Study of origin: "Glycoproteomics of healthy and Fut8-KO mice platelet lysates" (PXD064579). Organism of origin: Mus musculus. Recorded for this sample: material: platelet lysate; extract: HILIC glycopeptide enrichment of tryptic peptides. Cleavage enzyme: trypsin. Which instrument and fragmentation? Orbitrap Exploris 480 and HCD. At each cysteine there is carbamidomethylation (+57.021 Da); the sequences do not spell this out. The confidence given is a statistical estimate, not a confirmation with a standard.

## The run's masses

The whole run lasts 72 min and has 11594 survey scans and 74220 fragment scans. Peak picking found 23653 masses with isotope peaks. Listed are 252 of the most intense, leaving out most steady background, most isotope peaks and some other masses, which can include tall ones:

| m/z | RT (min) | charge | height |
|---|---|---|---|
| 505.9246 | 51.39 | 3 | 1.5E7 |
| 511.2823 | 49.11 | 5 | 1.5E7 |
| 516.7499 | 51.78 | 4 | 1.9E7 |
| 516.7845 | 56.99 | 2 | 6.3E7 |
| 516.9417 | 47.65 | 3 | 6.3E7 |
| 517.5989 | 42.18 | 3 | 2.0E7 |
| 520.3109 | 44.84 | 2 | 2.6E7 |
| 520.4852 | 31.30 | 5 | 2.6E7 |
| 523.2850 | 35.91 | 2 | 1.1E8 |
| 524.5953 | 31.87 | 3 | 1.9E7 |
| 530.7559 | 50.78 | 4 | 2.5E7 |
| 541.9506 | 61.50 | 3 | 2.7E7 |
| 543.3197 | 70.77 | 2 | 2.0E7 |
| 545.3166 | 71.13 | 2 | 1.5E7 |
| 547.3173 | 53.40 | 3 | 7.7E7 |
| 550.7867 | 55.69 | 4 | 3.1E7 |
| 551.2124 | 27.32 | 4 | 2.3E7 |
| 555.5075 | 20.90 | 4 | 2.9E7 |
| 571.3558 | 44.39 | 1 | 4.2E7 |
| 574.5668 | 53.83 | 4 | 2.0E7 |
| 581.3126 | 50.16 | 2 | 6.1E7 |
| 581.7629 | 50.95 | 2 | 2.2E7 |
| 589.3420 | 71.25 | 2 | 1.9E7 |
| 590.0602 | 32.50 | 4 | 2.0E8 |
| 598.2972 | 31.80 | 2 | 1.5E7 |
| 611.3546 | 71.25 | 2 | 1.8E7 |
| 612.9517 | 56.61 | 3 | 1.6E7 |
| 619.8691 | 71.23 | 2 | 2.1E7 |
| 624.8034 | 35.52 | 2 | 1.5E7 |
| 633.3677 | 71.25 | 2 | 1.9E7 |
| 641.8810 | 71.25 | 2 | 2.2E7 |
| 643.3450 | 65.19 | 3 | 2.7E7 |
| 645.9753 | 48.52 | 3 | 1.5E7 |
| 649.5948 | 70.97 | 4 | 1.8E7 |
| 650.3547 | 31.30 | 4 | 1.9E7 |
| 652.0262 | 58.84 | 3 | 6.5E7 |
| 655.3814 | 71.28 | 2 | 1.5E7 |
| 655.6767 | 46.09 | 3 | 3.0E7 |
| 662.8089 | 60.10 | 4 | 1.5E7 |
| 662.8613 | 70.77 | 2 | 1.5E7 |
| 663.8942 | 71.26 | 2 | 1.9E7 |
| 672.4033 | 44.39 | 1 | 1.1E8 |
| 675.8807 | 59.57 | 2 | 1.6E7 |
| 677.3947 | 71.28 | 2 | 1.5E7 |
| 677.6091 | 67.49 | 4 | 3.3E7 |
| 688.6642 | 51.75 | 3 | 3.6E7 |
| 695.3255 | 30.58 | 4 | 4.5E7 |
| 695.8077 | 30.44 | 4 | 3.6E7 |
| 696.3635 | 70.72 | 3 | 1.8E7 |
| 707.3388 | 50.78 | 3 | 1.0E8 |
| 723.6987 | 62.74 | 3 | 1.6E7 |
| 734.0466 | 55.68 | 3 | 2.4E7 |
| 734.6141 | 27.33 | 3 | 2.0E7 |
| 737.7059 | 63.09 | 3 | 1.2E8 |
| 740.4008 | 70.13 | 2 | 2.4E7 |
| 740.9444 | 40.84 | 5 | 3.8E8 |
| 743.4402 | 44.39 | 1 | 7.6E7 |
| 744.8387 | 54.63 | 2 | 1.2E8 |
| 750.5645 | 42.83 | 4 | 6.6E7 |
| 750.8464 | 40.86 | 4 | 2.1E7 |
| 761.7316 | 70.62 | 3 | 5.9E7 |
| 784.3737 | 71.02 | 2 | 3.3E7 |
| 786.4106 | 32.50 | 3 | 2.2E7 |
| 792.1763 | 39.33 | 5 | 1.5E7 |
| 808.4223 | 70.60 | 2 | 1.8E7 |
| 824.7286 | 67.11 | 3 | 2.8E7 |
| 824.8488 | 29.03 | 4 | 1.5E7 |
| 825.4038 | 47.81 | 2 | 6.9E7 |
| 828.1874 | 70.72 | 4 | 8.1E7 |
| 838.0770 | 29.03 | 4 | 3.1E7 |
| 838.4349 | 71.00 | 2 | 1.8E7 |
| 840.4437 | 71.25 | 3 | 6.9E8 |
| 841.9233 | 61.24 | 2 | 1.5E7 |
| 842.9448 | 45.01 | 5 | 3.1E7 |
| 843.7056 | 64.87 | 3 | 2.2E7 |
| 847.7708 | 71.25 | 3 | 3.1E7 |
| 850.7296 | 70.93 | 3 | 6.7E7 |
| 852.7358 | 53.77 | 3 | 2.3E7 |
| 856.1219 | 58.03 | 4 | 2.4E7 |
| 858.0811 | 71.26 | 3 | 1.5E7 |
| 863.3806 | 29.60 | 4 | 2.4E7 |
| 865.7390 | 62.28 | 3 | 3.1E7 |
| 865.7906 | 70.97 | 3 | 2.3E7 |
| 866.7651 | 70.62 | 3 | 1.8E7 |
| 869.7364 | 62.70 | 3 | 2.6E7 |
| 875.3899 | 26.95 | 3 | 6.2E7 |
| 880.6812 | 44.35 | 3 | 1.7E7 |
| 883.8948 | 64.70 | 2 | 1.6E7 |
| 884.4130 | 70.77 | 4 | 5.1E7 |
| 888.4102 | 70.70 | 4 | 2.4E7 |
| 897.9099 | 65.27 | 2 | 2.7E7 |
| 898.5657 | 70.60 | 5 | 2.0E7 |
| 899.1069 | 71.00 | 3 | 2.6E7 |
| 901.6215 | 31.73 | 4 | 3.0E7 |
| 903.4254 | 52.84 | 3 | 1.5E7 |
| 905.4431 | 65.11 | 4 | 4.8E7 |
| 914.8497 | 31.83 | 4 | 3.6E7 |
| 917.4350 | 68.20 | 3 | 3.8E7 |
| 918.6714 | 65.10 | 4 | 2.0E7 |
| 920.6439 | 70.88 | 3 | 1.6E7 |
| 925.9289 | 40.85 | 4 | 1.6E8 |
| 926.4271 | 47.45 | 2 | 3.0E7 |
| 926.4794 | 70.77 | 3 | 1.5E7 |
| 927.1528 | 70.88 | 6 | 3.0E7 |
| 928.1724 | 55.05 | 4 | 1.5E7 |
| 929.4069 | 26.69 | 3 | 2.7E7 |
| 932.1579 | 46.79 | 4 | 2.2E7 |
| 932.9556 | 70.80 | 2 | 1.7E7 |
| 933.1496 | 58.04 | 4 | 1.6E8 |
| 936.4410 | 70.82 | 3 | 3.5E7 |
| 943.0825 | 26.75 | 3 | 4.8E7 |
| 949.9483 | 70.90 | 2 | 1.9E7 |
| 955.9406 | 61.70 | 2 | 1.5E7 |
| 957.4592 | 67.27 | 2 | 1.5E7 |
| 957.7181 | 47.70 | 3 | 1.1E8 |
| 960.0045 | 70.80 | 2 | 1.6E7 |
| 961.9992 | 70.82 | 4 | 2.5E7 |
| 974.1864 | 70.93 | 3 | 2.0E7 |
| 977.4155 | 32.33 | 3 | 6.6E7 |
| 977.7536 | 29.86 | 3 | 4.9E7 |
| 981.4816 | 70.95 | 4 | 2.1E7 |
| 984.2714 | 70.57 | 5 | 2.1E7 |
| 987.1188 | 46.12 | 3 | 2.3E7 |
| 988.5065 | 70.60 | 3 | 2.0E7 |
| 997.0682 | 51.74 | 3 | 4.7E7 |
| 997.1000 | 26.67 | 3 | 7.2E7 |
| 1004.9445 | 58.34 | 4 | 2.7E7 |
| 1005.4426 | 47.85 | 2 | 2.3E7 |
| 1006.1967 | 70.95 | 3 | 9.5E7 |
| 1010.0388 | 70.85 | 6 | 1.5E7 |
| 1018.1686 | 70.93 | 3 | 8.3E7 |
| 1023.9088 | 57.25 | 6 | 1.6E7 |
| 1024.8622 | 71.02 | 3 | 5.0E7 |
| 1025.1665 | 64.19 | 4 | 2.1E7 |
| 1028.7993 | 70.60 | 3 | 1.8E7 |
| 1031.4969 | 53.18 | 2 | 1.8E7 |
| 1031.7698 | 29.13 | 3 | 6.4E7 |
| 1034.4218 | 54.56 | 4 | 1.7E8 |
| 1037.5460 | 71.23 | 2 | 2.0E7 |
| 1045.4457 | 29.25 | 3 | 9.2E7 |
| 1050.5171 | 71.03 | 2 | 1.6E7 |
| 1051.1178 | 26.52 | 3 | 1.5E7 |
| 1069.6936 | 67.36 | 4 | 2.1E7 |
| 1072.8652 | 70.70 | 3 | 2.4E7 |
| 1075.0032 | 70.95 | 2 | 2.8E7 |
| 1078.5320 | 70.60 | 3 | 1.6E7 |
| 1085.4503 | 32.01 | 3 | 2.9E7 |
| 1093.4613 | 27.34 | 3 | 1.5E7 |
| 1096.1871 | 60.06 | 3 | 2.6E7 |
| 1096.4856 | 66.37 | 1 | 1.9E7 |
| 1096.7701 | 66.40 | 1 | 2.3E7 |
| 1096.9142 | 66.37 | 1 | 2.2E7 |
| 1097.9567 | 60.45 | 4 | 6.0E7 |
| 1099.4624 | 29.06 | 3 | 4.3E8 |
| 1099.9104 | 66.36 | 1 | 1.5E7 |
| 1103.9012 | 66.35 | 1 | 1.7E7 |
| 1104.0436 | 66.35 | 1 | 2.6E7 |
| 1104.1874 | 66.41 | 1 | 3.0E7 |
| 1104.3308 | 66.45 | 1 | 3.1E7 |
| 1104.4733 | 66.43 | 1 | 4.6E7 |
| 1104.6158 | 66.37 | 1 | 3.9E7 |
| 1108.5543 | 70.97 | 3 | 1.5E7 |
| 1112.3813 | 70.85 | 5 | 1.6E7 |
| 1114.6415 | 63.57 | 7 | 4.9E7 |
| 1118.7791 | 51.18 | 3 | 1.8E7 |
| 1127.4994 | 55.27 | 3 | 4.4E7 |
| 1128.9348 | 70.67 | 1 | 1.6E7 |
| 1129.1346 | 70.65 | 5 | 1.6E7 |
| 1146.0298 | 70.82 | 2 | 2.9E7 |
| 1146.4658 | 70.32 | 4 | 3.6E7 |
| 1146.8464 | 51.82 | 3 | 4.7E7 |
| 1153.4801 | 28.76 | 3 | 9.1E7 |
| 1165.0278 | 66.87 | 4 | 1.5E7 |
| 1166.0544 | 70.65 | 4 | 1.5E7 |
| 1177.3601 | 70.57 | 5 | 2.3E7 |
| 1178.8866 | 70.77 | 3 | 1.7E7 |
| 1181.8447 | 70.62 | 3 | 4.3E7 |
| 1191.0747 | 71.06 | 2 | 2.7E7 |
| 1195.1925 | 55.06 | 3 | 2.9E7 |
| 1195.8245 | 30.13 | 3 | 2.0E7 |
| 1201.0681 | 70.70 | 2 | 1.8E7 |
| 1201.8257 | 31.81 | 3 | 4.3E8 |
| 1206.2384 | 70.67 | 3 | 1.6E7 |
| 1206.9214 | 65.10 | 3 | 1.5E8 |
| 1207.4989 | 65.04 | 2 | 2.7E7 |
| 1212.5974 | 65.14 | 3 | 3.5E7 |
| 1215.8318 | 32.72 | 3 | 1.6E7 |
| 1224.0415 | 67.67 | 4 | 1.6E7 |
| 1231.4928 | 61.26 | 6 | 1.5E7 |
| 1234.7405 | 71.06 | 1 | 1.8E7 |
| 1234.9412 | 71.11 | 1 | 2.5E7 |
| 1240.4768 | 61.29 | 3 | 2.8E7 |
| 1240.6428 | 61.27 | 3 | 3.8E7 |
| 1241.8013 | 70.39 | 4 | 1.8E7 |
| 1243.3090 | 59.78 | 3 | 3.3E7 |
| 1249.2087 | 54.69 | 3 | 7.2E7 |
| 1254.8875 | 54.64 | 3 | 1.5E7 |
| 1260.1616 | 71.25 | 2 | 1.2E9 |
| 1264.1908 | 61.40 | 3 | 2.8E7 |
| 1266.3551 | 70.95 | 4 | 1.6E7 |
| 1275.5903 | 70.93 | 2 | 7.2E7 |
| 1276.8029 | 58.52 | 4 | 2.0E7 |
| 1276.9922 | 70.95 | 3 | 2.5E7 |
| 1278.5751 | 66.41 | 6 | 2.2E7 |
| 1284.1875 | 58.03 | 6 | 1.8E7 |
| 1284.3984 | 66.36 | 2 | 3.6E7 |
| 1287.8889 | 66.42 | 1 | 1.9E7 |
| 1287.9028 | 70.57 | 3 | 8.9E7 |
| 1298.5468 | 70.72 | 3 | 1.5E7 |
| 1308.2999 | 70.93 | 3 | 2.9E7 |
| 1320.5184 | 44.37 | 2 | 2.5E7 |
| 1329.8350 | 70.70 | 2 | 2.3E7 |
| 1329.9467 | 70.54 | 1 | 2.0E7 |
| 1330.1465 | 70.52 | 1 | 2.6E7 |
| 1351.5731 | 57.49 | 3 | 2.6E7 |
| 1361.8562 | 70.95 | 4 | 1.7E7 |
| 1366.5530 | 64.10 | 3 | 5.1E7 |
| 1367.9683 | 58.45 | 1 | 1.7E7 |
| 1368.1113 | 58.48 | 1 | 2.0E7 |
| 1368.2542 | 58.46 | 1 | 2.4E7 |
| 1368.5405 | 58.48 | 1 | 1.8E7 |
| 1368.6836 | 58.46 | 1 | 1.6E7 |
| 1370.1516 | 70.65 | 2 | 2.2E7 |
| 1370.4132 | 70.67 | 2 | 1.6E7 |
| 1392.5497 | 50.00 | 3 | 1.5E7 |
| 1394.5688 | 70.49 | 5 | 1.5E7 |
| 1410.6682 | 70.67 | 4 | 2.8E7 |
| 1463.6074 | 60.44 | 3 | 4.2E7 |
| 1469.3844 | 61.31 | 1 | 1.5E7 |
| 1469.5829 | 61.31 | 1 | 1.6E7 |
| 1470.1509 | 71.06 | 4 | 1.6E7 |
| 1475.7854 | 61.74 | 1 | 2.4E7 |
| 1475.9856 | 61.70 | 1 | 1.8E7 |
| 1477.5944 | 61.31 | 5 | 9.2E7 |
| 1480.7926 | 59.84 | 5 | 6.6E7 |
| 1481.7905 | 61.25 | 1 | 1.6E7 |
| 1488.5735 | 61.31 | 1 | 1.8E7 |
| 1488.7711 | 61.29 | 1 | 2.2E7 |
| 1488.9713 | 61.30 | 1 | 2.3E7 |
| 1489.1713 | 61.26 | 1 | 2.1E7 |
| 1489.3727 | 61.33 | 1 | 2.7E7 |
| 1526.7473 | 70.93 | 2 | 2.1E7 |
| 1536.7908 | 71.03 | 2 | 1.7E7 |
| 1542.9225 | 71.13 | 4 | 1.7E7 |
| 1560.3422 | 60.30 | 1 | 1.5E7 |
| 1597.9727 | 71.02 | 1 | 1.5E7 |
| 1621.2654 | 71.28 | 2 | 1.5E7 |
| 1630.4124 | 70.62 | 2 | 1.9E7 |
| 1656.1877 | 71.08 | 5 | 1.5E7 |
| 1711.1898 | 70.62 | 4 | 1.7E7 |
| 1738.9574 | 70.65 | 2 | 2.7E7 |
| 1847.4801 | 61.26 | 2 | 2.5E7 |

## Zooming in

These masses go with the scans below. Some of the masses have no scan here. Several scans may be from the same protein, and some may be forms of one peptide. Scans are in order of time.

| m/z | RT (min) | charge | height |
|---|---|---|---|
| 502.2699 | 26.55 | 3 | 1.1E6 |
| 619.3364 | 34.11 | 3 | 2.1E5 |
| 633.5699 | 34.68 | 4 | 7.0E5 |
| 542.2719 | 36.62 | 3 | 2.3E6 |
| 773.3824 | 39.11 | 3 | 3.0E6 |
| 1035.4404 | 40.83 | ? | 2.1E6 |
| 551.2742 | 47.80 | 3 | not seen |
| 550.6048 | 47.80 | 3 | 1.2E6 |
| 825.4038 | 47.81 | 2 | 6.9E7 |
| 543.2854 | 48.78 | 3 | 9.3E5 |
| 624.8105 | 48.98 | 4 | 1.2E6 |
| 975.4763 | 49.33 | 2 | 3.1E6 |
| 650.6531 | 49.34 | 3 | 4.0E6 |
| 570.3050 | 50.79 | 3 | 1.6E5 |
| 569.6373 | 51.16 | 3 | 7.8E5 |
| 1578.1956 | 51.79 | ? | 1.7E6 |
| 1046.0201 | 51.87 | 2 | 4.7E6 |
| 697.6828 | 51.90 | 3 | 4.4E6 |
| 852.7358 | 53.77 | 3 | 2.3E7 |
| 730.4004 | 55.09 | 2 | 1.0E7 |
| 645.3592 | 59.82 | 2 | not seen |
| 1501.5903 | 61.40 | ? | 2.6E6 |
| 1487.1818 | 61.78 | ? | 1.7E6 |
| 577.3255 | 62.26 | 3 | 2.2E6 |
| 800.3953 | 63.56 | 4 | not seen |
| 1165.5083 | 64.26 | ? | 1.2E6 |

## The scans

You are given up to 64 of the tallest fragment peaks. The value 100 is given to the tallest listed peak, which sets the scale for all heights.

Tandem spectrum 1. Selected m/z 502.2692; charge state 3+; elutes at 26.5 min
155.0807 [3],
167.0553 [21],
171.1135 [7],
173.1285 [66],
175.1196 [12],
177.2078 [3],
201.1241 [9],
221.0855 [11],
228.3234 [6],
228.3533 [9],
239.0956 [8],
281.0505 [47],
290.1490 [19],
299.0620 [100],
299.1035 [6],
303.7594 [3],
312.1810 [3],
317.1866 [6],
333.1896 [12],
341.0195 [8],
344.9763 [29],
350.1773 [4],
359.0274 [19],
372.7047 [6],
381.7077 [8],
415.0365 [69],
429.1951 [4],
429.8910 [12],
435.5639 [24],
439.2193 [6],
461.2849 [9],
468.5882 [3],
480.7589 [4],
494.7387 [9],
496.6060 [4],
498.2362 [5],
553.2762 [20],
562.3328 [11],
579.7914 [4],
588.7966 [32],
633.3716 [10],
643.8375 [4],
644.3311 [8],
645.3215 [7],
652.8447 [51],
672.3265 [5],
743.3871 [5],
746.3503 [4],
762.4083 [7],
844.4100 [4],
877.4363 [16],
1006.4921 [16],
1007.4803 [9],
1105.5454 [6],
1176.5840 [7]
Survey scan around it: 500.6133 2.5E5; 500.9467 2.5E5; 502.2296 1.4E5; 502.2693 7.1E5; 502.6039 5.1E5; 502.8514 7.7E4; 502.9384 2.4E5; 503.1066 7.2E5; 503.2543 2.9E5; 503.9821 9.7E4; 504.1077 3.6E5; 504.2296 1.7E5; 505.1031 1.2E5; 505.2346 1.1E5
Proposed sequence: TVKAVEDEATKGTR (99%)
From: Talin-1 (Tln1, P26039)
Assigned peaks:
ion	m/z
int. AV	171.1135
a2	173.1285
y1	175.1196
b2	201.1241
y6²⁺	317.1866
y3	333.1896
y7-H2O²⁺	372.7047
y7²⁺	381.7077
y12³⁺	435.5639
y8²⁺	439.2193
y4	461.2849
y13³⁺	468.5882
y9-H2O²⁺	494.7387
y10²⁺	553.2762
y5	562.3328
y11-H2O²⁺	579.7914
y11²⁺	588.7966
y6	633.3716
y12-H2O²⁺	643.8375
y12-NH3²⁺	644.3311
y12²⁺	652.8447
b7	743.3871
y7	762.4083
y8	877.4363
y9	1006.4921
y10	1105.5454
y11	1176.5840

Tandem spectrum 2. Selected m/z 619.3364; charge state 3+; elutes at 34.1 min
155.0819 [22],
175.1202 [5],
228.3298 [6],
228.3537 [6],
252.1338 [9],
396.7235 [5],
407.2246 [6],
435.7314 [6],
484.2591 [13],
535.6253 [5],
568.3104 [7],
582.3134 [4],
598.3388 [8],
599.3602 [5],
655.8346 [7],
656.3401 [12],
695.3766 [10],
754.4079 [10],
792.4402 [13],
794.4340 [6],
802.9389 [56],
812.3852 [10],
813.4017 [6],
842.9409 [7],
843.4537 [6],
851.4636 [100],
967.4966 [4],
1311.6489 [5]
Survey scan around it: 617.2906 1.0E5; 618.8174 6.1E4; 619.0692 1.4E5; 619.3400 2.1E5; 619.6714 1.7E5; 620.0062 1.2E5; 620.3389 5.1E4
Proposed sequence: GPPPPGRGGPPPPPPPATGR (90%)
From: Actin nucleation-promoting factor WAS (Was, P70315)
Assigned peaks:
ion	m/z
b2	155.0819
y1	175.1202
b3	252.1338
y8²⁺	396.7235
b10²⁺	435.7314
b11²⁺	484.2591
y17³⁺	535.6253
y6	598.3388
y7	695.3766
y16²⁺	754.4079
y8	792.4402
y17-NH3²⁺	794.4340
y17²⁺	802.9389
y18-NH3²⁺	842.9409
y18²⁺	851.4636
b11	967.4966

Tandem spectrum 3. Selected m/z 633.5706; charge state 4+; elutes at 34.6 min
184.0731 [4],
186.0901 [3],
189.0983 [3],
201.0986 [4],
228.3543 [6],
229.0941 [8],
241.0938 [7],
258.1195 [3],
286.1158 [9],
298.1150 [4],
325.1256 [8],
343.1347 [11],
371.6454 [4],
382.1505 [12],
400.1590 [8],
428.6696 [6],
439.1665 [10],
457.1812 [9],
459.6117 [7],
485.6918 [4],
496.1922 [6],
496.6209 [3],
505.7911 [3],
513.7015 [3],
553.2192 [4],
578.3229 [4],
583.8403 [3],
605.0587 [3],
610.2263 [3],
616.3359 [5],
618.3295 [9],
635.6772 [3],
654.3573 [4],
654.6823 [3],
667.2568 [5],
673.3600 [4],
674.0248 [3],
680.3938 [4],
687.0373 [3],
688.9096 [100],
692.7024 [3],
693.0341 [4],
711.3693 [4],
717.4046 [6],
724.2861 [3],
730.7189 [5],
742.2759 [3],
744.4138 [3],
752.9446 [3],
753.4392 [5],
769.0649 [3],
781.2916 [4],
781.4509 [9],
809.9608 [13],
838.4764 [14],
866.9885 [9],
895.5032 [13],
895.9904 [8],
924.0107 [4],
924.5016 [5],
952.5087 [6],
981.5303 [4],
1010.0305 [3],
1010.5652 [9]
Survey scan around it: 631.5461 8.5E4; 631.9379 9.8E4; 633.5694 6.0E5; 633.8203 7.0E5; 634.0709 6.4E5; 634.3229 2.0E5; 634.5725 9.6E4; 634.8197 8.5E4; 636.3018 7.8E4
Proposed sequence: GGGGGGGGGGGGGGGGGGQPLRPPVVGSNKGR (99%)
From: Actin nucleation-promoting factor WAS (Was, P70315)
Assigned peaks:
ion	m/z
a4	201.0986
b4	229.0941
a5	258.1195
b5	286.1158
b6-H2O	325.1256
b6	343.1347
b7-H2O	382.1505
b7	400.1590
b8-H2O	439.1665
b8	457.1812
y13³⁺	459.6117
b9-H2O	496.1922
y10²⁺	505.7911
b10-H2O	553.2192
y18³⁺	578.3229
y11²⁺	583.8403
y30⁴⁺	605.0587
b11-H2O	610.2263
y20³⁺	616.3359
y6	618.3295
y22³⁺	654.3573
b12-H2O	667.2568
y23³⁺	673.3600
y13-NH3²⁺	680.3938
y13²⁺	688.9096
y25³⁺	711.3693
y7	717.4046
b13-H2O	724.2861
b13	742.2759
y14-NH3²⁺	744.4138
y14²⁺	752.9446
b14-H2O	781.2916
y15²⁺	781.4509
y16²⁺	809.9608
y17²⁺	838.4764
y18²⁺	866.9885
y19²⁺	895.5032
y20²⁺	924.0107
y21²⁺	952.5087
y10	1010.5652

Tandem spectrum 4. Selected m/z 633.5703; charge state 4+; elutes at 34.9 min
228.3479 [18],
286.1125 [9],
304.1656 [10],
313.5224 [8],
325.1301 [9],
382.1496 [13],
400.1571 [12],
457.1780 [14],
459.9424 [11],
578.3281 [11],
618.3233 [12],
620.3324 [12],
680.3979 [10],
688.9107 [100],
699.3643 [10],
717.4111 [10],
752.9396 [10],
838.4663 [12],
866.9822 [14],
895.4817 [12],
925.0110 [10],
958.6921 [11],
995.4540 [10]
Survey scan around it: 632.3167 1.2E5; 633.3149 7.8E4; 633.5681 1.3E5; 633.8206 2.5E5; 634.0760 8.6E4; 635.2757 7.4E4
The same precursor as scan 3 and at about the same time. The peaks in common include that scan's b8, y6, y7, y13²⁺, y14²⁺, y17²⁺, y18²⁺ and y18³⁺.
Proposed sequence: GGGGGGGGGGGGGGGGGGQPLRPPVVGSNKGR (90%)
From: Actin nucleation-promoting factor WAS (Was, P70315)
Assigned peaks:
ion	m/z
b5	286.1125
b6-H2O	325.1301
b7-H2O	382.1496
b7	400.1571
b8	457.1780
y18³⁺	578.3281
y6	618.3233
y13-NH3²⁺	680.3979
y13²⁺	688.9107
y7	717.4111
y14²⁺	752.9396
y17²⁺	838.4663
y18²⁺	866.9822
y19²⁺	895.4817

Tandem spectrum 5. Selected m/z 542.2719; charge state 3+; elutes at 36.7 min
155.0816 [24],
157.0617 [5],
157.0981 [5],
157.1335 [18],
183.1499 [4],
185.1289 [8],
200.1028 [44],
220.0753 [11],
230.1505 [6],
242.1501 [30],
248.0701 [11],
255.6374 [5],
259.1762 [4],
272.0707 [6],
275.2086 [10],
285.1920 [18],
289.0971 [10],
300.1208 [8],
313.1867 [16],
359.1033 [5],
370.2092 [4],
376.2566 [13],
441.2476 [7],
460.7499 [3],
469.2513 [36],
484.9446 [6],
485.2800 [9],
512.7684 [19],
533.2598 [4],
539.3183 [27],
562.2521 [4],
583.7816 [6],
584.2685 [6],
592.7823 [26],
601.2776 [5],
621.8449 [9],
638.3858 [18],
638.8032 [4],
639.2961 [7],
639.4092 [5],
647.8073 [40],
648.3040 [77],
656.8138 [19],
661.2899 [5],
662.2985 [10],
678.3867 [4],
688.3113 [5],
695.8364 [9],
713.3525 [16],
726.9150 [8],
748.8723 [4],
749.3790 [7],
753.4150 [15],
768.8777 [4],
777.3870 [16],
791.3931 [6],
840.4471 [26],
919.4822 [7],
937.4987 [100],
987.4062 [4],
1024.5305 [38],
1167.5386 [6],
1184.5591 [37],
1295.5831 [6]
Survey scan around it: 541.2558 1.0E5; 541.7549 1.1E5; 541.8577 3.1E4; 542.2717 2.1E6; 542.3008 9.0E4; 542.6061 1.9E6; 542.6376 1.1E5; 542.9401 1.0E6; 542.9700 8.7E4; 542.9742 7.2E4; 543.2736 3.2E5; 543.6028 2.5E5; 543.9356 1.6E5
Proposed sequence: AGALQCSPSDVYTKK (99%)
From: Talin-1 (Tln1, P26039)
Assigned peaks:
ion	m/z
int. AL-CO	157.1335
int. AL	185.1289
b3	200.1028
int. CS-CO	220.0753
int. TK	230.1505
int. LQ	242.1501
int. CS	248.0701
y2	275.2086
a4	285.1920
int. QC	289.0971
int. PSD	300.1208
b4	313.1867
int. GALQ	370.2092
y3	376.2566
b5	441.2476
y8²⁺	469.2513
y9²⁺	512.7684
y4	539.3183
int. PSDVY	562.2521
y10-H2O²⁺	583.7816
y10-NH3²⁺	584.2685
y10²⁺	592.7823
b6	601.2776
y5	638.3858
y11-H2O²⁺	647.8073
y11-NH3²⁺	648.3040
y11²⁺	656.8138
b7	688.3113
y12²⁺	713.3525
y13²⁺	748.8723
y6	753.4150
y14-NH3²⁺	768.8777
y14²⁺	777.3870
y7	840.4471
y8-H2O	919.4822
y8	937.4987
y9	1024.5305
y10-NH3	1167.5386
y10	1184.5591
y11-NH3	1295.5831

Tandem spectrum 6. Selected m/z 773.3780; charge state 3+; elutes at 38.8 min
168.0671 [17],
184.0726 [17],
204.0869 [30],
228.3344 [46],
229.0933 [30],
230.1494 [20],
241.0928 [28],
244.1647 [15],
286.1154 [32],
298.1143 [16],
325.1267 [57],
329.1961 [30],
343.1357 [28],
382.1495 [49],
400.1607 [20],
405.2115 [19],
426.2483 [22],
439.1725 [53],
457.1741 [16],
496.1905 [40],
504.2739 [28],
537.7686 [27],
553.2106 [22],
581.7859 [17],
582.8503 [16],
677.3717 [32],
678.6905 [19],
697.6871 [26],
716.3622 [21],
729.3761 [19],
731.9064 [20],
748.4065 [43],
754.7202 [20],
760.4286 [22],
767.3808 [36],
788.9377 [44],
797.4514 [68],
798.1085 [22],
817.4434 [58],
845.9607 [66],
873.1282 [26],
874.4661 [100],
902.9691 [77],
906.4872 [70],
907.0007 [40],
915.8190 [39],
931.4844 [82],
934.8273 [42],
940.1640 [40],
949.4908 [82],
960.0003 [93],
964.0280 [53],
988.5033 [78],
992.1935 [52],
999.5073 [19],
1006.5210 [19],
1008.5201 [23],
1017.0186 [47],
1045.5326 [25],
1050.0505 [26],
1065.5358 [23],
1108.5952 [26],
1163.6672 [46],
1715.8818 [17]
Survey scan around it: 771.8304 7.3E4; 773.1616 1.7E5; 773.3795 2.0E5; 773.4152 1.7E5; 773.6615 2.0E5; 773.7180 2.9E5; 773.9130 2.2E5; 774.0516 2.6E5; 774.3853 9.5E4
Against scan 4, the neutral mass is about 213.14 Da lighter. Recurring here: that scan's b5, b7 and b8. Moved by the same mass, divided by the ion's charge: scan 4's y7 to 504.2739 (y5 here), y17²⁺ to 731.9064 (y15²⁺ here), y18²⁺ to 760.4286 (y16²⁺ here).
Proposed sequence: GGGGGGGGGGGGGGGGGGQPLRPPVVGSNK (90%)
From: Actin nucleation-promoting factor WAS (Was, P70315)
Assigned peaks:
ion	m/z
b4	229.0933
b5	286.1154
b6-H2O	325.1267
b6	343.1357
b7-H2O	382.1495
b7	400.1607
y4	405.2115
b8-H2O	439.1725
b8	457.1741
b9-H2O	496.1905
y5	504.2739
b10-H2O	553.2106
y27³⁺	716.3622
y15²⁺	731.9064
y16²⁺	760.4286
prec-H2O³⁺	767.3808
y17²⁺	788.9377
y8	797.4514
y18²⁺	817.4434
y19²⁺	845.9607
y20²⁺	874.4661
y21²⁺	902.9691
y22²⁺	931.4844
y23²⁺	960.0003
y24²⁺	988.5033
y25-NH3²⁺	1008.5201
y25²⁺	1017.0186
y26²⁺	1045.5326
y27-NH3²⁺	1065.5358
y11	1163.6672

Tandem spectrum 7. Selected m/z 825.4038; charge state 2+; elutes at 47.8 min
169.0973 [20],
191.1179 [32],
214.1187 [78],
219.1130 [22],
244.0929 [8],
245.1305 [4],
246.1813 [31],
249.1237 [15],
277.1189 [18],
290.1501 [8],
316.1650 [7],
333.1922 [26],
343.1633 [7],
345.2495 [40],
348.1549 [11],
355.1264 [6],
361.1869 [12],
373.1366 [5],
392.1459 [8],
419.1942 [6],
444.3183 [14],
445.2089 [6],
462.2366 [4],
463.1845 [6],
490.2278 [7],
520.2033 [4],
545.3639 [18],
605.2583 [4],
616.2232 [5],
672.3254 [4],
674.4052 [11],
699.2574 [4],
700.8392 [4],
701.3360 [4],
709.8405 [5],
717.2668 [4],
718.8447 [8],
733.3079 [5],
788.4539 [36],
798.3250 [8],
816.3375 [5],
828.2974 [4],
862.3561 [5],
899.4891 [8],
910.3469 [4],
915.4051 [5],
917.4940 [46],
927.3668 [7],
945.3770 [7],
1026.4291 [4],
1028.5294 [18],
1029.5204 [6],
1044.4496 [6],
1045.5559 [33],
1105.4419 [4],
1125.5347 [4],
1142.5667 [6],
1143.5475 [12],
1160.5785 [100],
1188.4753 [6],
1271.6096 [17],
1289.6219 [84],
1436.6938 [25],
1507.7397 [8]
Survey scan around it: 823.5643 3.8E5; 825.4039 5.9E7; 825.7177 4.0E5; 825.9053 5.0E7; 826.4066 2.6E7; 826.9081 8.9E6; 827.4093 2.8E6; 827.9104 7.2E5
Proposed sequence: AAAFEDQENETVVVK (99%)
From: Talin-1 (Tln1, P26039)
Assigned peaks:
ion	m/z
int. AF-CO	191.1179
b3	214.1187
int. AF	219.1130
int. DQ	244.0929
y2	246.1813
int. FE-CO	249.1237
int. FE	277.1189
int. AAF	290.1501
a4	333.1922
y3	345.2495
int. AFE	348.1549
int. EDQ-H2O	355.1264
b4	361.1869
int. EDQ	373.1366
int. FED	392.1459
int. AAFE	419.1942
y4	444.3183
a5	462.2366
int. AFED	463.1845
b5	490.2278
int. FEDQ	520.2033
y5	545.3639
b6	605.2583
y6	674.4052
y12-H2O²⁺	709.8405
y12²⁺	718.8447
b7	733.3079
y7	788.4539
b8	862.3561
y8-H2O	899.4891
y8	917.4940
y9-NH3	1028.5294
y9	1045.5559
b10	1105.4419
y10-H2O	1142.5667
y10-NH3	1143.5475
y10	1160.5785
b11-H2O	1188.4753
y11-H2O	1271.6096
y11	1289.6219
y12	1436.6938
y13	1507.7397

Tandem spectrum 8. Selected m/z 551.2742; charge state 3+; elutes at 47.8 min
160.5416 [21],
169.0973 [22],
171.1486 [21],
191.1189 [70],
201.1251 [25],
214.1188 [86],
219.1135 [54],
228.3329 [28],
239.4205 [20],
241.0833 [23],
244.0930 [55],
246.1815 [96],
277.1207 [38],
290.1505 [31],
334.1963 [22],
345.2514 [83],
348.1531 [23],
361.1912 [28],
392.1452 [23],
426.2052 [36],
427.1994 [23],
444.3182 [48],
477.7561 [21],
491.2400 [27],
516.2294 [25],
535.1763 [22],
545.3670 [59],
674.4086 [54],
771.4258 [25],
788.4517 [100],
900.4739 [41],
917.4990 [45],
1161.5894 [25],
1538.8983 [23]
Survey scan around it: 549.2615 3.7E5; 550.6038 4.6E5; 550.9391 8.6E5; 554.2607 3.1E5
Proposed sequence: AAAFEDQENETVVVK isolated at M+2 (99%)
From: Talin-1 (Tln1, P26039)
Assigned peaks:
ion	m/z
int. AF-CO	191.1189
int. TV	201.1251
b3	214.1188
int. AF	219.1135
int. DQ	244.0930
y2	246.1815
int. FE	277.1207
int. AAF	290.1505
y3	345.2514
int. AFE	348.1531
b4	361.1912
int. FED	392.1452
y4	444.3182
y5	545.3670
y6	674.4086
y7-NH3	771.4258
y7	788.4517
y8-NH3	900.4739
y8	917.4990

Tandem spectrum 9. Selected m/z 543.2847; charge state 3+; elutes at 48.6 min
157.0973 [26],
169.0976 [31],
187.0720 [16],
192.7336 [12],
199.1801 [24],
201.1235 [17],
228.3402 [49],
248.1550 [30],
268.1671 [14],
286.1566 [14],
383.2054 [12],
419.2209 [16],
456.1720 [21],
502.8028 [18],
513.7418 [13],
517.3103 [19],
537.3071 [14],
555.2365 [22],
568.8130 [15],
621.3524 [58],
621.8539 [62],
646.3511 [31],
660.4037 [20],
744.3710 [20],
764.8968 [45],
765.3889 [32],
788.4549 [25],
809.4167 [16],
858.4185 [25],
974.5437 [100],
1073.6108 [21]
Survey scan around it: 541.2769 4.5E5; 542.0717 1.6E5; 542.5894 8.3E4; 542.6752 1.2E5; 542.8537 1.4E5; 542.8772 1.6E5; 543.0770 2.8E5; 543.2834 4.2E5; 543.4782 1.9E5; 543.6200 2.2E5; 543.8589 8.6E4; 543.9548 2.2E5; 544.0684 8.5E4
Proposed sequence: VGDDPAVWQLKNSAK (99%)
From: Talin-1 (Tln1, P26039)
Assigned peaks:
ion	m/z
b2	157.0973
int. PA	169.0976
y2-NH3	201.1235
int. PAV	268.1671
int. VW	286.1566
y4	419.2209
y9²⁺	537.3071
b6	555.2365
y11²⁺	621.3524
y11²⁺ iso1	621.8539
y6	660.4037
y14²⁺	764.8968
y7	788.4549
y8	974.5437
y9	1073.6108

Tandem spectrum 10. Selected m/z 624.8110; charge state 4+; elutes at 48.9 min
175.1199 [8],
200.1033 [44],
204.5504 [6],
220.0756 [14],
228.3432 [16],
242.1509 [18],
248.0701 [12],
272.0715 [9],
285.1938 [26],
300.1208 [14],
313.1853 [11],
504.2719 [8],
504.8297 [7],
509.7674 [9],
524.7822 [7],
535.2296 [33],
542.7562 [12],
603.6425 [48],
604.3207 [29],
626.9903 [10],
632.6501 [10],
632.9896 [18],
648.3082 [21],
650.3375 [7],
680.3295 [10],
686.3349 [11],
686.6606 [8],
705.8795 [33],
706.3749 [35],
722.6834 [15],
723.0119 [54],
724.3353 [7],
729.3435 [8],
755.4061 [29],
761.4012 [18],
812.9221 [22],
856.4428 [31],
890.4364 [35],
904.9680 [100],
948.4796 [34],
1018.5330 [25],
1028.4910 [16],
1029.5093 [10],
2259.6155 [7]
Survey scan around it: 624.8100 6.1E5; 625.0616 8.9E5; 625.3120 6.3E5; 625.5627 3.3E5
Against scan 5, this peptide measures about 871.42 Da heavier. Shared peaks include that scan's b3 and b4. Moved by the same mass, divided by the ion's charge: that scan's y8²⁺ to 904.9680 (y15²⁺ here), y9²⁺ to 948.4796 (y16²⁺ here), y10²⁺ to 1028.4910 (y17²⁺ here).
Proposed sequence: AGALQCSPSDVYTKKELIECAR (99%)
From: Talin-1 (Tln1, P26039)
Assigned peaks:
ion	m/z
y1	175.1199
b3	200.1033
int. CS-CO	220.0756
int. LQ	242.1509
int. CS	248.0701
a4	285.1938
int. PSD	300.1208
b4	313.1853
y8²⁺	509.7674
y4	535.2296
y15³⁺	603.6425
y16³⁺	632.6501
y16³⁺ iso1	632.9896
y5	648.3082
y11²⁺	705.8795
y11²⁺ iso1	706.3749
y12²⁺	755.4061
y6	761.4012
y13²⁺	812.9221
y14²⁺	856.4428
y7	890.4364
y15²⁺	904.9680
y16²⁺	948.4796
y8	1018.5330
y17²⁺	1028.4910

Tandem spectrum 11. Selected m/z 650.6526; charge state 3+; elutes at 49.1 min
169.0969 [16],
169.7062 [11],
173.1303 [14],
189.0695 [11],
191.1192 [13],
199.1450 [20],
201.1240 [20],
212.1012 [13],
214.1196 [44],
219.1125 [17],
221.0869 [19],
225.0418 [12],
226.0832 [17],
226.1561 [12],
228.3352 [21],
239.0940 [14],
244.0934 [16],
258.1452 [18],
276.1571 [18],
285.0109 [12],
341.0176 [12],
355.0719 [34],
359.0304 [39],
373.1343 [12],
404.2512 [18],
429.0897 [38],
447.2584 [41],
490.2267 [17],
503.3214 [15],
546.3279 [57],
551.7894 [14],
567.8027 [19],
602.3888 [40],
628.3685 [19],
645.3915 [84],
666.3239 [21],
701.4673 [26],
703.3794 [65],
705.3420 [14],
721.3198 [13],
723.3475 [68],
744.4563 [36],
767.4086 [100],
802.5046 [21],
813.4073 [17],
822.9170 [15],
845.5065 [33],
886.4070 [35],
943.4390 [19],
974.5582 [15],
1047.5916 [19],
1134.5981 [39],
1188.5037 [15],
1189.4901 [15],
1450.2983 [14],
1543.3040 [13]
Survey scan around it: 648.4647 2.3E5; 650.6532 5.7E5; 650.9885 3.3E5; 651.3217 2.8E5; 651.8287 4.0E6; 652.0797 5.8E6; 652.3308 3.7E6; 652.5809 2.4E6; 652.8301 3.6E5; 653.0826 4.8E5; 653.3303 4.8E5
Against scan 7, the neutral mass is about 300.14 Da heavier. Recurring here: scan 7's b3 and b5. Moved by the same mass: scan 7's y2 to 546.3279 (y4 here), y3 to 645.3915 (y5 here), y4 to 744.4563 (y6 here), y5 to 845.5065 (y7 here), y6 to 974.5582 (y8 here).
Proposed sequence: AAAFEDQENETVVVK[+43.0058]EK (90%)
From: Talin-1 (Tln1, P26039)
Assigned peaks:
ion	m/z
b3	214.1196
y2-H2O	258.1452
y2	276.1571
int. EDQ	373.1343
y3	447.2584
b5	490.2267
y4	546.3279
y5-NH3	628.3685
y5	645.3915
y6	744.4563
y7	845.5065
y8	974.5582

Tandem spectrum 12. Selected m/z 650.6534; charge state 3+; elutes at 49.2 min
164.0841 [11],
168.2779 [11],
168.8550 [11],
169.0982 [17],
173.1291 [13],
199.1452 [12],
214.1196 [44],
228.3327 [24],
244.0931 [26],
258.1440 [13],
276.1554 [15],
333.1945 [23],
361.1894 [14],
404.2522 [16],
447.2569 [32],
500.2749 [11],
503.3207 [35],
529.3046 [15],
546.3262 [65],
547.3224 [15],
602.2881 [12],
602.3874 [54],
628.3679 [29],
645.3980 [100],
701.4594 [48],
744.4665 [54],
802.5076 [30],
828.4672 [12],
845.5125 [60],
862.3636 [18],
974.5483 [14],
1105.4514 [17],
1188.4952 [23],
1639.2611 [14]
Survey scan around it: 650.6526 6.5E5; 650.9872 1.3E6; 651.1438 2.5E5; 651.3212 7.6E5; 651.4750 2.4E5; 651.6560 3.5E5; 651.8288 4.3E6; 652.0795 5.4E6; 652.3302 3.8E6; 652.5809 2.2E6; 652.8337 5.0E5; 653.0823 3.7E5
The same precursor as scan 11 and at about the same time. The peaks in common include scan 11's b3, y2, y3, y4, y5, y6, y7 and y8.
Proposed sequence: AAAFEDQENETVVVK[+43.0058]EK (90%)
From: Talin-1 (Tln1, P26039)
Assigned peaks:
ion	m/z
int. VV	199.1452
b3	214.1196
int. DQ	244.0931
y2-H2O	258.1440
y2	276.1554
a4	333.1945
b4	361.1894
y3	447.2569
y4-NH3	529.3046
y4	546.3262
y5-NH3	628.3679
y5	645.3980
y6	744.4665
y7	845.5125
b8	862.3636
y8	974.5483
b10	1105.4514
b11-H2O	1188.4952

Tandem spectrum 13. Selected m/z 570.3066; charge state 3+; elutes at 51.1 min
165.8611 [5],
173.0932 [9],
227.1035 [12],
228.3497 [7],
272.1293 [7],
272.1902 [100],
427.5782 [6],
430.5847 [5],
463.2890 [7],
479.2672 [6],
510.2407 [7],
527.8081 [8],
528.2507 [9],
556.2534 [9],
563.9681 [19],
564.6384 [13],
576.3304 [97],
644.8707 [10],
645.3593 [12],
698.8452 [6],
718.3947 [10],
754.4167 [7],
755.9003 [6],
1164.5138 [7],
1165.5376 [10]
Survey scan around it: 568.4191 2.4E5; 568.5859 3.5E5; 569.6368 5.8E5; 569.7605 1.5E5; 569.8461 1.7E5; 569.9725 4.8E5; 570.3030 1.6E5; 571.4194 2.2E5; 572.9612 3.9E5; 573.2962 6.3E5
Proposed sequence: EAAFHPEVAPDVRLR isolated at M+2 (90%)
From: Talin-1 (Tln1, P26039)
Assigned peaks:
ion	m/z
a2	173.0932
int. PE	227.1035
b3	272.1293
y4²⁺	272.1902
y8²⁺	463.2890
y12³⁺	479.2672
y9²⁺	527.8081
b5	556.2534
prec-NH3³⁺	563.9681
y10²⁺	576.3304
y11²⁺	644.8707
y12²⁺	718.3947
b11	1164.5138

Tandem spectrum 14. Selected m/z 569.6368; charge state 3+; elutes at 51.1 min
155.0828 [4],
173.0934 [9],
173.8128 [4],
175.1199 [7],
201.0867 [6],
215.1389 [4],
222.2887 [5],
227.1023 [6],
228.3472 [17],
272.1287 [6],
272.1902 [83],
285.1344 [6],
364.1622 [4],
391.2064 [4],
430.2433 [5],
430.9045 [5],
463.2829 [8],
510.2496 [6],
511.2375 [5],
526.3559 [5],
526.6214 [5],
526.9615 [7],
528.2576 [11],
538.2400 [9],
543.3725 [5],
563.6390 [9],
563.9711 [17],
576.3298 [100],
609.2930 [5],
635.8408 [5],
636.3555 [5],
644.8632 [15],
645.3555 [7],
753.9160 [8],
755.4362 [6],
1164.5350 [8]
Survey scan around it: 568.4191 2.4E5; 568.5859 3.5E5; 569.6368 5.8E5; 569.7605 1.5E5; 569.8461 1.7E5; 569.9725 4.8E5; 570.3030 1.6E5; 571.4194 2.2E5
Proposed sequence: EAAFHPEVAPDVRLR (99%)
From: Talin-1 (Tln1, P26039)
Assigned peaks:
ion	m/z
a2	173.0934
y1	175.1199
b2	201.0867
int. PE	227.1023
b3	272.1287
y4²⁺	272.1902
int. FH	285.1344
int. HPE	364.1622
y8²⁺	463.2829
y4-NH3	526.3559
y14³⁺	526.6214
b5-H2O	538.2400
y4	543.3725
prec-H2O³⁺	563.6390
prec-NH3³⁺	563.9711
y10²⁺	576.3298
int. PEVAPD	609.2930
y11-NH3²⁺	636.3555
y11²⁺	644.8632
y13²⁺	753.9160
b11	1164.5350

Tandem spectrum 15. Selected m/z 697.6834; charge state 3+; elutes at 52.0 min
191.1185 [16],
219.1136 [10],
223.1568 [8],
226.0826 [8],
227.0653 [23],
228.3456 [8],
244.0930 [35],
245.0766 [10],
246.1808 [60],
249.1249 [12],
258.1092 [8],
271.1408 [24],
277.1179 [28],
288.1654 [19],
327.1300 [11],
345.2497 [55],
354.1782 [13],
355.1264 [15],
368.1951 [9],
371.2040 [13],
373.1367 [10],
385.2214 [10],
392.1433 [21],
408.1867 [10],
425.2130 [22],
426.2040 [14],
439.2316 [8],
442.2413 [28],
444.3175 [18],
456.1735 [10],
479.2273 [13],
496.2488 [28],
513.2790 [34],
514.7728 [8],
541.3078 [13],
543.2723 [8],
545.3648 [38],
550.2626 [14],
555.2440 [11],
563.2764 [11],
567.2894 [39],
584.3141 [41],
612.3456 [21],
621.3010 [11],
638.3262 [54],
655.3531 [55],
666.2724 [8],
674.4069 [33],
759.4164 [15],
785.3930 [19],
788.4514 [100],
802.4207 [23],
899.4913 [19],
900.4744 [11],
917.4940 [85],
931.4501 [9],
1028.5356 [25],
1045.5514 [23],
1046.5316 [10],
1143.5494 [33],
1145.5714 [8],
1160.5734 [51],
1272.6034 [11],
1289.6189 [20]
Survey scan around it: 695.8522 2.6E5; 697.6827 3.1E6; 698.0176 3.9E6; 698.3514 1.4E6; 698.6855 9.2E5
Compared with scan 7, this peptide measures about 441.24 Da heavier. The peaks in common include that scan's y4, y5, y6, y7, y8, y9, y10 and y11. Shifted by that mass: scan 7's b3 to 655.3531 (b7 here), b4 to 802.4207 (b8 here).
Proposed sequence: AAQK[+43.0058]AAAFEDQENETVVVK (90%)
From: Talin-1 (Tln1, P26039)
Assigned peaks:
ion	m/z
int. AF-CO	191.1185
int. AF	219.1136
int. ED-H2O	227.0653
int. DQ	244.0930
int. ED	245.0766
y2	246.1808
int. FE-CO	249.1249
int. QE	258.1092
b3	271.1408
int. FE	277.1179
y3	345.2497
int. EDQ-H2O	355.1264
int. AQK[+43.0058]	371.2040
int. EDQ	373.1367
int. K[+43.0058]AAA	385.2214
int. FED	392.1433
b4-NH3	425.2130
b4	442.2413
y4	444.3175
b5-NH3	496.2488
b5	513.2790
y5	545.3648
b6-NH3	567.2894
b6	584.3141
b7-NH3	638.3262
b7	655.3531
y6	674.4069
b8-NH3	785.3930
y7	788.4514
b8	802.4207
y8-NH3	900.4744
y8	917.4940
y9	1045.5514
y10-NH3	1143.5494
y10	1160.5734
y11-NH3	1272.6034
y11	1289.6189

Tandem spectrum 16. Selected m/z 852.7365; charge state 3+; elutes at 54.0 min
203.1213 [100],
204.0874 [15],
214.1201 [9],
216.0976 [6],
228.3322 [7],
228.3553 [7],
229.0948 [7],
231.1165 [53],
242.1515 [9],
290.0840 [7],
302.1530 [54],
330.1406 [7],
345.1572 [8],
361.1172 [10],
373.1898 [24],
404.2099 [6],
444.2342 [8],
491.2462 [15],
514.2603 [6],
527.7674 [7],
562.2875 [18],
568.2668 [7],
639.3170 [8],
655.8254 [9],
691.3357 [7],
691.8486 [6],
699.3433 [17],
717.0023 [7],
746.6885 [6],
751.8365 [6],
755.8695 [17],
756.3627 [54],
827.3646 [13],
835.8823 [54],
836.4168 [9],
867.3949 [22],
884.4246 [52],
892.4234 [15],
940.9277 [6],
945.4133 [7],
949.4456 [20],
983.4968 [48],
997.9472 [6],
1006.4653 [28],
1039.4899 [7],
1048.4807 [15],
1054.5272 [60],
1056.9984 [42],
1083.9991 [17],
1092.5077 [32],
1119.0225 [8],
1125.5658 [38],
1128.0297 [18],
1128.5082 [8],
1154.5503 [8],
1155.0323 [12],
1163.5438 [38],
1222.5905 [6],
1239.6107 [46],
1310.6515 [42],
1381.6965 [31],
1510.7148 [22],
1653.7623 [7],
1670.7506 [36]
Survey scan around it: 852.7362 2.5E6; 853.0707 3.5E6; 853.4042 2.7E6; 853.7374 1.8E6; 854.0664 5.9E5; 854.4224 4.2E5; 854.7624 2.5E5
Proposed sequence: MVAAATNNLCEAANAAVQGHASQEK (99%)
From: Talin-1 (Tln1, P26039)
Assigned peaks:
ion	m/z
a2	203.1213
int. AAA	214.1201
int. TN	216.0976
int. NN	229.0948
b2	231.1165
int. VAA	242.1515
b3	302.1530
int. TNN	330.1406
int. CEA	361.1172
b4	373.1898
y3	404.2099
b5	444.2342
y4	491.2462
y10²⁺	527.7674
y5	562.2875
y13²⁺	655.8254
y14²⁺	691.3357
y6	699.3433
y15²⁺	755.8695
y7	756.3627
y16-NH3²⁺	827.3646
y16²⁺	835.8823
y8-NH3	867.3949
y8	884.4246
y17²⁺	892.4234
y18-NH3²⁺	940.9277
y18²⁺	949.4456
y9	983.4968
y19²⁺	1006.4653
y20-NH3²⁺	1048.4807
y10	1054.5272
y20²⁺	1056.9984
y21-NH3²⁺	1083.9991
y21²⁺	1092.5077
y22-H2O²⁺	1119.0225
y11	1125.5658
y22²⁺	1128.0297
y23-H2O²⁺	1154.5503
y23-NH3²⁺	1155.0323
y23²⁺	1163.5438
y12-NH3	1222.5905
y12	1239.6107
y13	1310.6515
y14	1381.6965
y15	1510.7148
y16	1670.7506

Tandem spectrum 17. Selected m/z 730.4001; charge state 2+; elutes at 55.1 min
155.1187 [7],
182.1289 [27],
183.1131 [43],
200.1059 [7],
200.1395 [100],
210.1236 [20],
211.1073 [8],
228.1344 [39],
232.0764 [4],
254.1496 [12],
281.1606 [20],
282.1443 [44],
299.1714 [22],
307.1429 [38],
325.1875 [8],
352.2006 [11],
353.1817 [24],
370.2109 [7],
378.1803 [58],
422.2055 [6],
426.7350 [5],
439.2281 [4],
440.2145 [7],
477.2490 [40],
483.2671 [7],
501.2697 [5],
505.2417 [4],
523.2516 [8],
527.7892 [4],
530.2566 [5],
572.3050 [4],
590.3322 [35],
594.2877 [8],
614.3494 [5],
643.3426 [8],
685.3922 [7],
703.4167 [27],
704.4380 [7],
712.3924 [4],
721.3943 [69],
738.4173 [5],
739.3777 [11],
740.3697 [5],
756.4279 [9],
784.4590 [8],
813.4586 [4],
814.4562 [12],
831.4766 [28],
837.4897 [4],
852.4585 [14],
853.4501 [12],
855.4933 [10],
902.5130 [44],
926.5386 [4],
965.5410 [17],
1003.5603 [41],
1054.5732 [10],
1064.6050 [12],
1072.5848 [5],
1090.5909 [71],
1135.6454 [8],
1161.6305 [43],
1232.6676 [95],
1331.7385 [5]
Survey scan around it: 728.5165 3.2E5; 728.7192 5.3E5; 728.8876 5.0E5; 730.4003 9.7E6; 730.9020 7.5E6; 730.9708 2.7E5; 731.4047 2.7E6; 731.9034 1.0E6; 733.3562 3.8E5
Proposed sequence: QVAASTAQLLVACK (99%)
From: Talin-1 (Tln1, P26039) (or a close relative)
Assigned peaks:
ion	m/z
a2	200.1395
b2-H2O	210.1236
b2-NH3	211.1073
b2	228.1344
int. AC	232.0764
b3-H2O	281.1606
b3-NH3	282.1443
b3	299.1714
y2	307.1429
b4-H2O	352.2006
b4-NH3	353.1817
b4	370.2109
y3	378.1803
b5-H2O	439.2281
b5-NH3	440.2145
y4	477.2490
y5	590.3322
y6	703.4167
prec-H2O²⁺	721.3943
b8-H2O	739.3777
y7-NH3	814.4562
y7	831.4766
b9-H2O	852.4585
y8	902.5130
b10-H2O	965.5410
y9	1003.5603
b11-H2O	1064.6050
y10-H2O	1072.5848
y10	1090.5909
b12-H2O	1135.6454
y11	1161.6305
y12	1232.6676
y13	1331.7385

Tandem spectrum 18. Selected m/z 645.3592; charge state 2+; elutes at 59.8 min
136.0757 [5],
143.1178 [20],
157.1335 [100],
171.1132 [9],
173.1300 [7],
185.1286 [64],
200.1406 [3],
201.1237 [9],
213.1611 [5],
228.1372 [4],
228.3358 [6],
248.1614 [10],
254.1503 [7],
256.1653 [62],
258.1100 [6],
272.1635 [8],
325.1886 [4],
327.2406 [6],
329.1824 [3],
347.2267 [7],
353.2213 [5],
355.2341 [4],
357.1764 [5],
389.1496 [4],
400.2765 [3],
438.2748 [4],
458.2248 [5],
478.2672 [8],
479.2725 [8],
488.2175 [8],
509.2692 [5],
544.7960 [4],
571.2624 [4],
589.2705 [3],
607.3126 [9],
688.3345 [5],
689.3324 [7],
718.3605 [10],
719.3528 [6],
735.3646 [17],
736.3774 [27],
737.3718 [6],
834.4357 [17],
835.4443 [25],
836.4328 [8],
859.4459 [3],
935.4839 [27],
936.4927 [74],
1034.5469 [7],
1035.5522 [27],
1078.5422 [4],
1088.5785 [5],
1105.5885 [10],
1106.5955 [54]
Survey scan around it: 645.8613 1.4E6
Proposed sequence: AIAVTVQEMVTK (99%)
From: Talin-1 (Tln1, P26039)
Assigned peaks:
ion	m/z
int. AV-CO	143.1178
a2	157.1335
int. AV	171.1132
b2	185.1286
int. VT	201.1237
y2	248.1614
b3	256.1653
int. QE	258.1100
a4	327.2406
int. TVQ	329.1824
y3	347.2267
b4	355.2341
int. VQE	357.1764
int. QEM	389.1496
b5-H2O	438.2748
int. TVQE	458.2248
y4	478.2672
int. VQEM	488.2175
y9-NH3²⁺	509.2692
y10-NH3²⁺	544.7960
y5	607.3126
y6	735.3646
y7	834.4357
y8	935.4839
y9	1034.5469
y10-NH3	1088.5785
y10	1105.5885

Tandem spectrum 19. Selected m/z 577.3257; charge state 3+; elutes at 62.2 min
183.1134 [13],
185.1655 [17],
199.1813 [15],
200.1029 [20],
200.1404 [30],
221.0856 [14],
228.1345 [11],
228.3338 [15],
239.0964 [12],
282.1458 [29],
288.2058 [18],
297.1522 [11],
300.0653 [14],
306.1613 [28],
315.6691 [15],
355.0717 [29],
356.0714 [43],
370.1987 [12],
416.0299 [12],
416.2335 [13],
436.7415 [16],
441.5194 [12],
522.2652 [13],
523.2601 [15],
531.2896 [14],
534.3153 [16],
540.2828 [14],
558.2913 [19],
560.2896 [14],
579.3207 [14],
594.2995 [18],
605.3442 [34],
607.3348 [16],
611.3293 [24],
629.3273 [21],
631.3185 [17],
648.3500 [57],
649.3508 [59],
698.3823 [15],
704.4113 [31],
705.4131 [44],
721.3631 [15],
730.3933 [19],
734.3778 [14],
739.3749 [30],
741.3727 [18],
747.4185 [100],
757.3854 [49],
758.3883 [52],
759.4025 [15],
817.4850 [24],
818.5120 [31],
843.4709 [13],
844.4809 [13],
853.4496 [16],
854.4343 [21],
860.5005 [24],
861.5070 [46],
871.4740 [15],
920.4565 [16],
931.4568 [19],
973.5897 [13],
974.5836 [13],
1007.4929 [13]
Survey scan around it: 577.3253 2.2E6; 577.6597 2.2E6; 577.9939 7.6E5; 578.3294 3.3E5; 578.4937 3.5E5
Proposed sequence: QVAASTAQLLVACKVK[+43.0058] (25%); or QVAASTAQLLVACK[+43.0058]VK (15%)
The fragments leave the site open.
From: Talin-1 (Tln1, P26039) (or a close relative), if the peptide is right
Assigned peaks (first sequence):
ion	m/z
a2	200.1404
b2	228.1345
b3-NH3	282.1458
b6-H2O	540.2828
b6	558.2913
y4-NH3	560.2896
b7	629.3273
y5-NH3	631.3185
y5	648.3500
y6-NH3	730.3933
b8-H2O	739.3749
y6	747.4185
b8	757.3854
y7-NH3	843.4709
y7-NH3 iso1	844.4809
b9-NH3	853.4496
y7	860.5005
y8	973.5897

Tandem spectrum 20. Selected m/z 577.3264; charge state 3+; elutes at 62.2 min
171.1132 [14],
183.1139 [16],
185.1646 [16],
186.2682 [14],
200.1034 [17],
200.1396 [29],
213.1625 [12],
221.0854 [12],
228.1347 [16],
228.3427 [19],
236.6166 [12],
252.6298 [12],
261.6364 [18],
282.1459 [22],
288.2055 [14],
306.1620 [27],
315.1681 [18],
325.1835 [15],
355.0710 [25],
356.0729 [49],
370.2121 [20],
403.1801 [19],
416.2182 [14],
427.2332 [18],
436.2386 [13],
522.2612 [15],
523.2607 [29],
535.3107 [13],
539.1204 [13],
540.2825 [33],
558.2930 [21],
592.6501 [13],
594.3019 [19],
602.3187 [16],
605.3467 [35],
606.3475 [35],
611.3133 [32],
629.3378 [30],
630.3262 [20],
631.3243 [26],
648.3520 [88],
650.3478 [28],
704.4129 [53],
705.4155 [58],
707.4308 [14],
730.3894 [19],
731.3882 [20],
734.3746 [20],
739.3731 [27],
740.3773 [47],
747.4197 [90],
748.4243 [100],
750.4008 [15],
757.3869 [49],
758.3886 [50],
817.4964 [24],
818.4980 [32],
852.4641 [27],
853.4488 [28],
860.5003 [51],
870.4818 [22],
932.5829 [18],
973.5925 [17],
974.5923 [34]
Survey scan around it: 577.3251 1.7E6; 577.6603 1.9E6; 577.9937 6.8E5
Compared with scan 17, the neutral mass is about 270.17 Da heavier. The peaks in common include that scan's b2 and b4. Moved by the same mass: scan 17's y3 to 648.3520 (y5 here), y4 to 747.4197 (y6 here), y5 to 860.5003 (y7 here), y6 to 973.5925 (y8 here).
Proposed sequence: QVAASTAQLLVACK[+43.0058]VK (80%); or QVAASTAQLLVACKVK[+43.0058] (10%)
The fragments leave the site open.
From: Talin-1 (Tln1, P26039) (or a close relative)
Assigned peaks (first sequence):
ion	m/z
a2	200.1396
b2	228.1347
b3-NH3	282.1459
b4	370.2121
int. ACK[+43.0058]	403.1801
b6-H2O	540.2825
b6	558.2930
b7-H2O	611.3133
b7	629.3378
y5-NH3	631.3243
y5	648.3520
y6-NH3	730.3894
b14-NH3²⁺	734.3746
b8-H2O	739.3731
y6	747.4197
b8	757.3869
b9-H2O	852.4641
b9-NH3	853.4488
y7	860.5003
b9	870.4818
y8	973.5925

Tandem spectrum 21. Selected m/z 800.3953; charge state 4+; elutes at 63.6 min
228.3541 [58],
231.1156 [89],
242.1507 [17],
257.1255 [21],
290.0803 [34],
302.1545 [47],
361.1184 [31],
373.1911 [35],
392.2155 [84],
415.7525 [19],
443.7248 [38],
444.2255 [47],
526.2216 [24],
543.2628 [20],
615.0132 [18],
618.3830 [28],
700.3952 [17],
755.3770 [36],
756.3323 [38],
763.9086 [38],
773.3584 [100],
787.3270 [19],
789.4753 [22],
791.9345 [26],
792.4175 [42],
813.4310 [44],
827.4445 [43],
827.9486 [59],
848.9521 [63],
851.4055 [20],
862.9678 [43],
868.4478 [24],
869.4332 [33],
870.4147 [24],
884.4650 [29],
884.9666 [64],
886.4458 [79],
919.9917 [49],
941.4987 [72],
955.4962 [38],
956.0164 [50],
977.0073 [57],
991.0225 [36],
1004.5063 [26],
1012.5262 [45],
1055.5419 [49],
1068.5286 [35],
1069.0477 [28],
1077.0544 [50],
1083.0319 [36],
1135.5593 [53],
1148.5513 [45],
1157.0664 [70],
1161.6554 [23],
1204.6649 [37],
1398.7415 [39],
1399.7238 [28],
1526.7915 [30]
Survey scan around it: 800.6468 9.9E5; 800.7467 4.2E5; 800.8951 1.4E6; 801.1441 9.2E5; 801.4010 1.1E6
Compared with scan 16, this peptide measures about 642.36 Da heavier. Recurring here: that scan's b2, b3, b4 and b5. Shifted by that mass, divided by the ion's charge: scan 16's y5 to 1204.6649 (y11 here), y7 to 1398.7415 (y13 here), y8 to 1526.7915 (y14 here), y10²⁺ to 848.9521 (y16²⁺ here), y13²⁺ to 977.0073 (y19²⁺ here).
Proposed sequence: MVAAATNNLCEAANAAVQGHASQEK[+43.0058]LISSAK (85%)
From: Talin-1 (Tln1, P26039)
Assigned peaks:
ion	m/z
b2	231.1156
int. VAA	242.1507
int. AAN	257.1255
int. CE	290.0803
b3	302.1545
int. CEA	361.1184
b4	373.1911
y4	392.2155
b5	444.2255
y6	618.3830
y14-NH3²⁺	755.3770
b8-NH3	756.3323
y14²⁺	763.9086
b8	773.3584
y7	789.4753
y15²⁺	813.4310
y16²⁺	848.9521
b9-H2O	868.4478
b9-NH3	869.4332
y17²⁺	884.4650
b9	886.4458
y18²⁺	941.4987
y19²⁺	977.0073
y20²⁺	1012.5262
y21-NH3²⁺	1068.5286
y21²⁺	1077.0544
y22-NH3²⁺	1148.5513
y22²⁺	1157.0664
y11	1204.6649
y13	1398.7415
y14	1526.7915

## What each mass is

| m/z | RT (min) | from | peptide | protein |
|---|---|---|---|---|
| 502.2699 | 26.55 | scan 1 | TVKAVEDEATKGTR | Tln1 |
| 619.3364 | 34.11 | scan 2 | GPPPPGRGGPPPPPPPATGR | Was |
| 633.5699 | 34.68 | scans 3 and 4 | GGGGGGGGGGGGGGGGGGQPLRPPVVGSNKGR | Was |
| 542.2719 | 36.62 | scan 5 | AGALQCSPSDVYTKK | Tln1 |
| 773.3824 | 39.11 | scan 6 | GGGGGGGGGGGGGGGGGGQPLRPPVVGSNK | Was |
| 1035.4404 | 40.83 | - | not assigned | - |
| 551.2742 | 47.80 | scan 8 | AAAFEDQENETVVVK isolated at M+2 | Tln1 |
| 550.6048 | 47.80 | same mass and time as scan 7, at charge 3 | AAAFEDQENETVVVK | Tln1 |
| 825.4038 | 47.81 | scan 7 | AAAFEDQENETVVVK | Tln1 |
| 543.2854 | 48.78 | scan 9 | VGDDPAVWQLKNSAK | Tln1 |
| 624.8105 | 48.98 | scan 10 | AGALQCSPSDVYTKKELIECAR | Tln1 |
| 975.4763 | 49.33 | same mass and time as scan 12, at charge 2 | AAAFEDQENETVVVK[+43.0058]EK | Tln1 |
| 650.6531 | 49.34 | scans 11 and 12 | AAAFEDQENETVVVK[+43.0058]EK | Tln1 |
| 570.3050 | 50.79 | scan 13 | EAAFHPEVAPDVRLR isolated at M+2 | Tln1 |
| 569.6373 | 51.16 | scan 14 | EAAFHPEVAPDVRLR | Tln1 |
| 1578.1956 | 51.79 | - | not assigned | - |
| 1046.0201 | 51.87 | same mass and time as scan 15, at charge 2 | AAQK[+43.0058]AAAFEDQENETVVVK | Tln1 |
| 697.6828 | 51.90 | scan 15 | AAQK[+43.0058]AAAFEDQENETVVVK | Tln1 |
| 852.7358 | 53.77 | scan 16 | MVAAATNNLCEAANAAVQGHASQEK | Tln1 |
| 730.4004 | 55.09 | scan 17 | QVAASTAQLLVACK | Tln1 (or a close relative) |
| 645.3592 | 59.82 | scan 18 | AIAVTVQEMVTK | Tln1 |
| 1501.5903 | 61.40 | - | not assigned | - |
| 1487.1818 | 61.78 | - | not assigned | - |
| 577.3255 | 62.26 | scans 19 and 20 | QVAASTAQLLVACK[+43.0058]VK (site uncertain) | Tln1 (or a close relative) |
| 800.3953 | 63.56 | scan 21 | MVAAATNNLCEAANAAVQGHASQEK[+43.0058]LISSAK | Tln1 |
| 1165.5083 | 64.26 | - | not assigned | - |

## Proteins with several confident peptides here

- Scans 1, 5, 7, 8, 9, 10, 11, 12, 13, 14, 15, 16, 17, 18, 20 and 21: 13 peptides of Talin-1 (Tln1, P26039). These scans cover residues 1863-1874, 1934-1955, 2105-2119, 2131-2144, 2221-2235, 2399-2445 and 2473-2493 of its 2541 residues. 2 of the peptides could also come from a close relative. Scan 19 may belong here too.
- Scans 2, 3, 4 and 6: 3 peptides of Actin nucleation-promoting factor WAS (Was, P70315). These scans cover residues 324-355 and 375-394 of its 520 residues.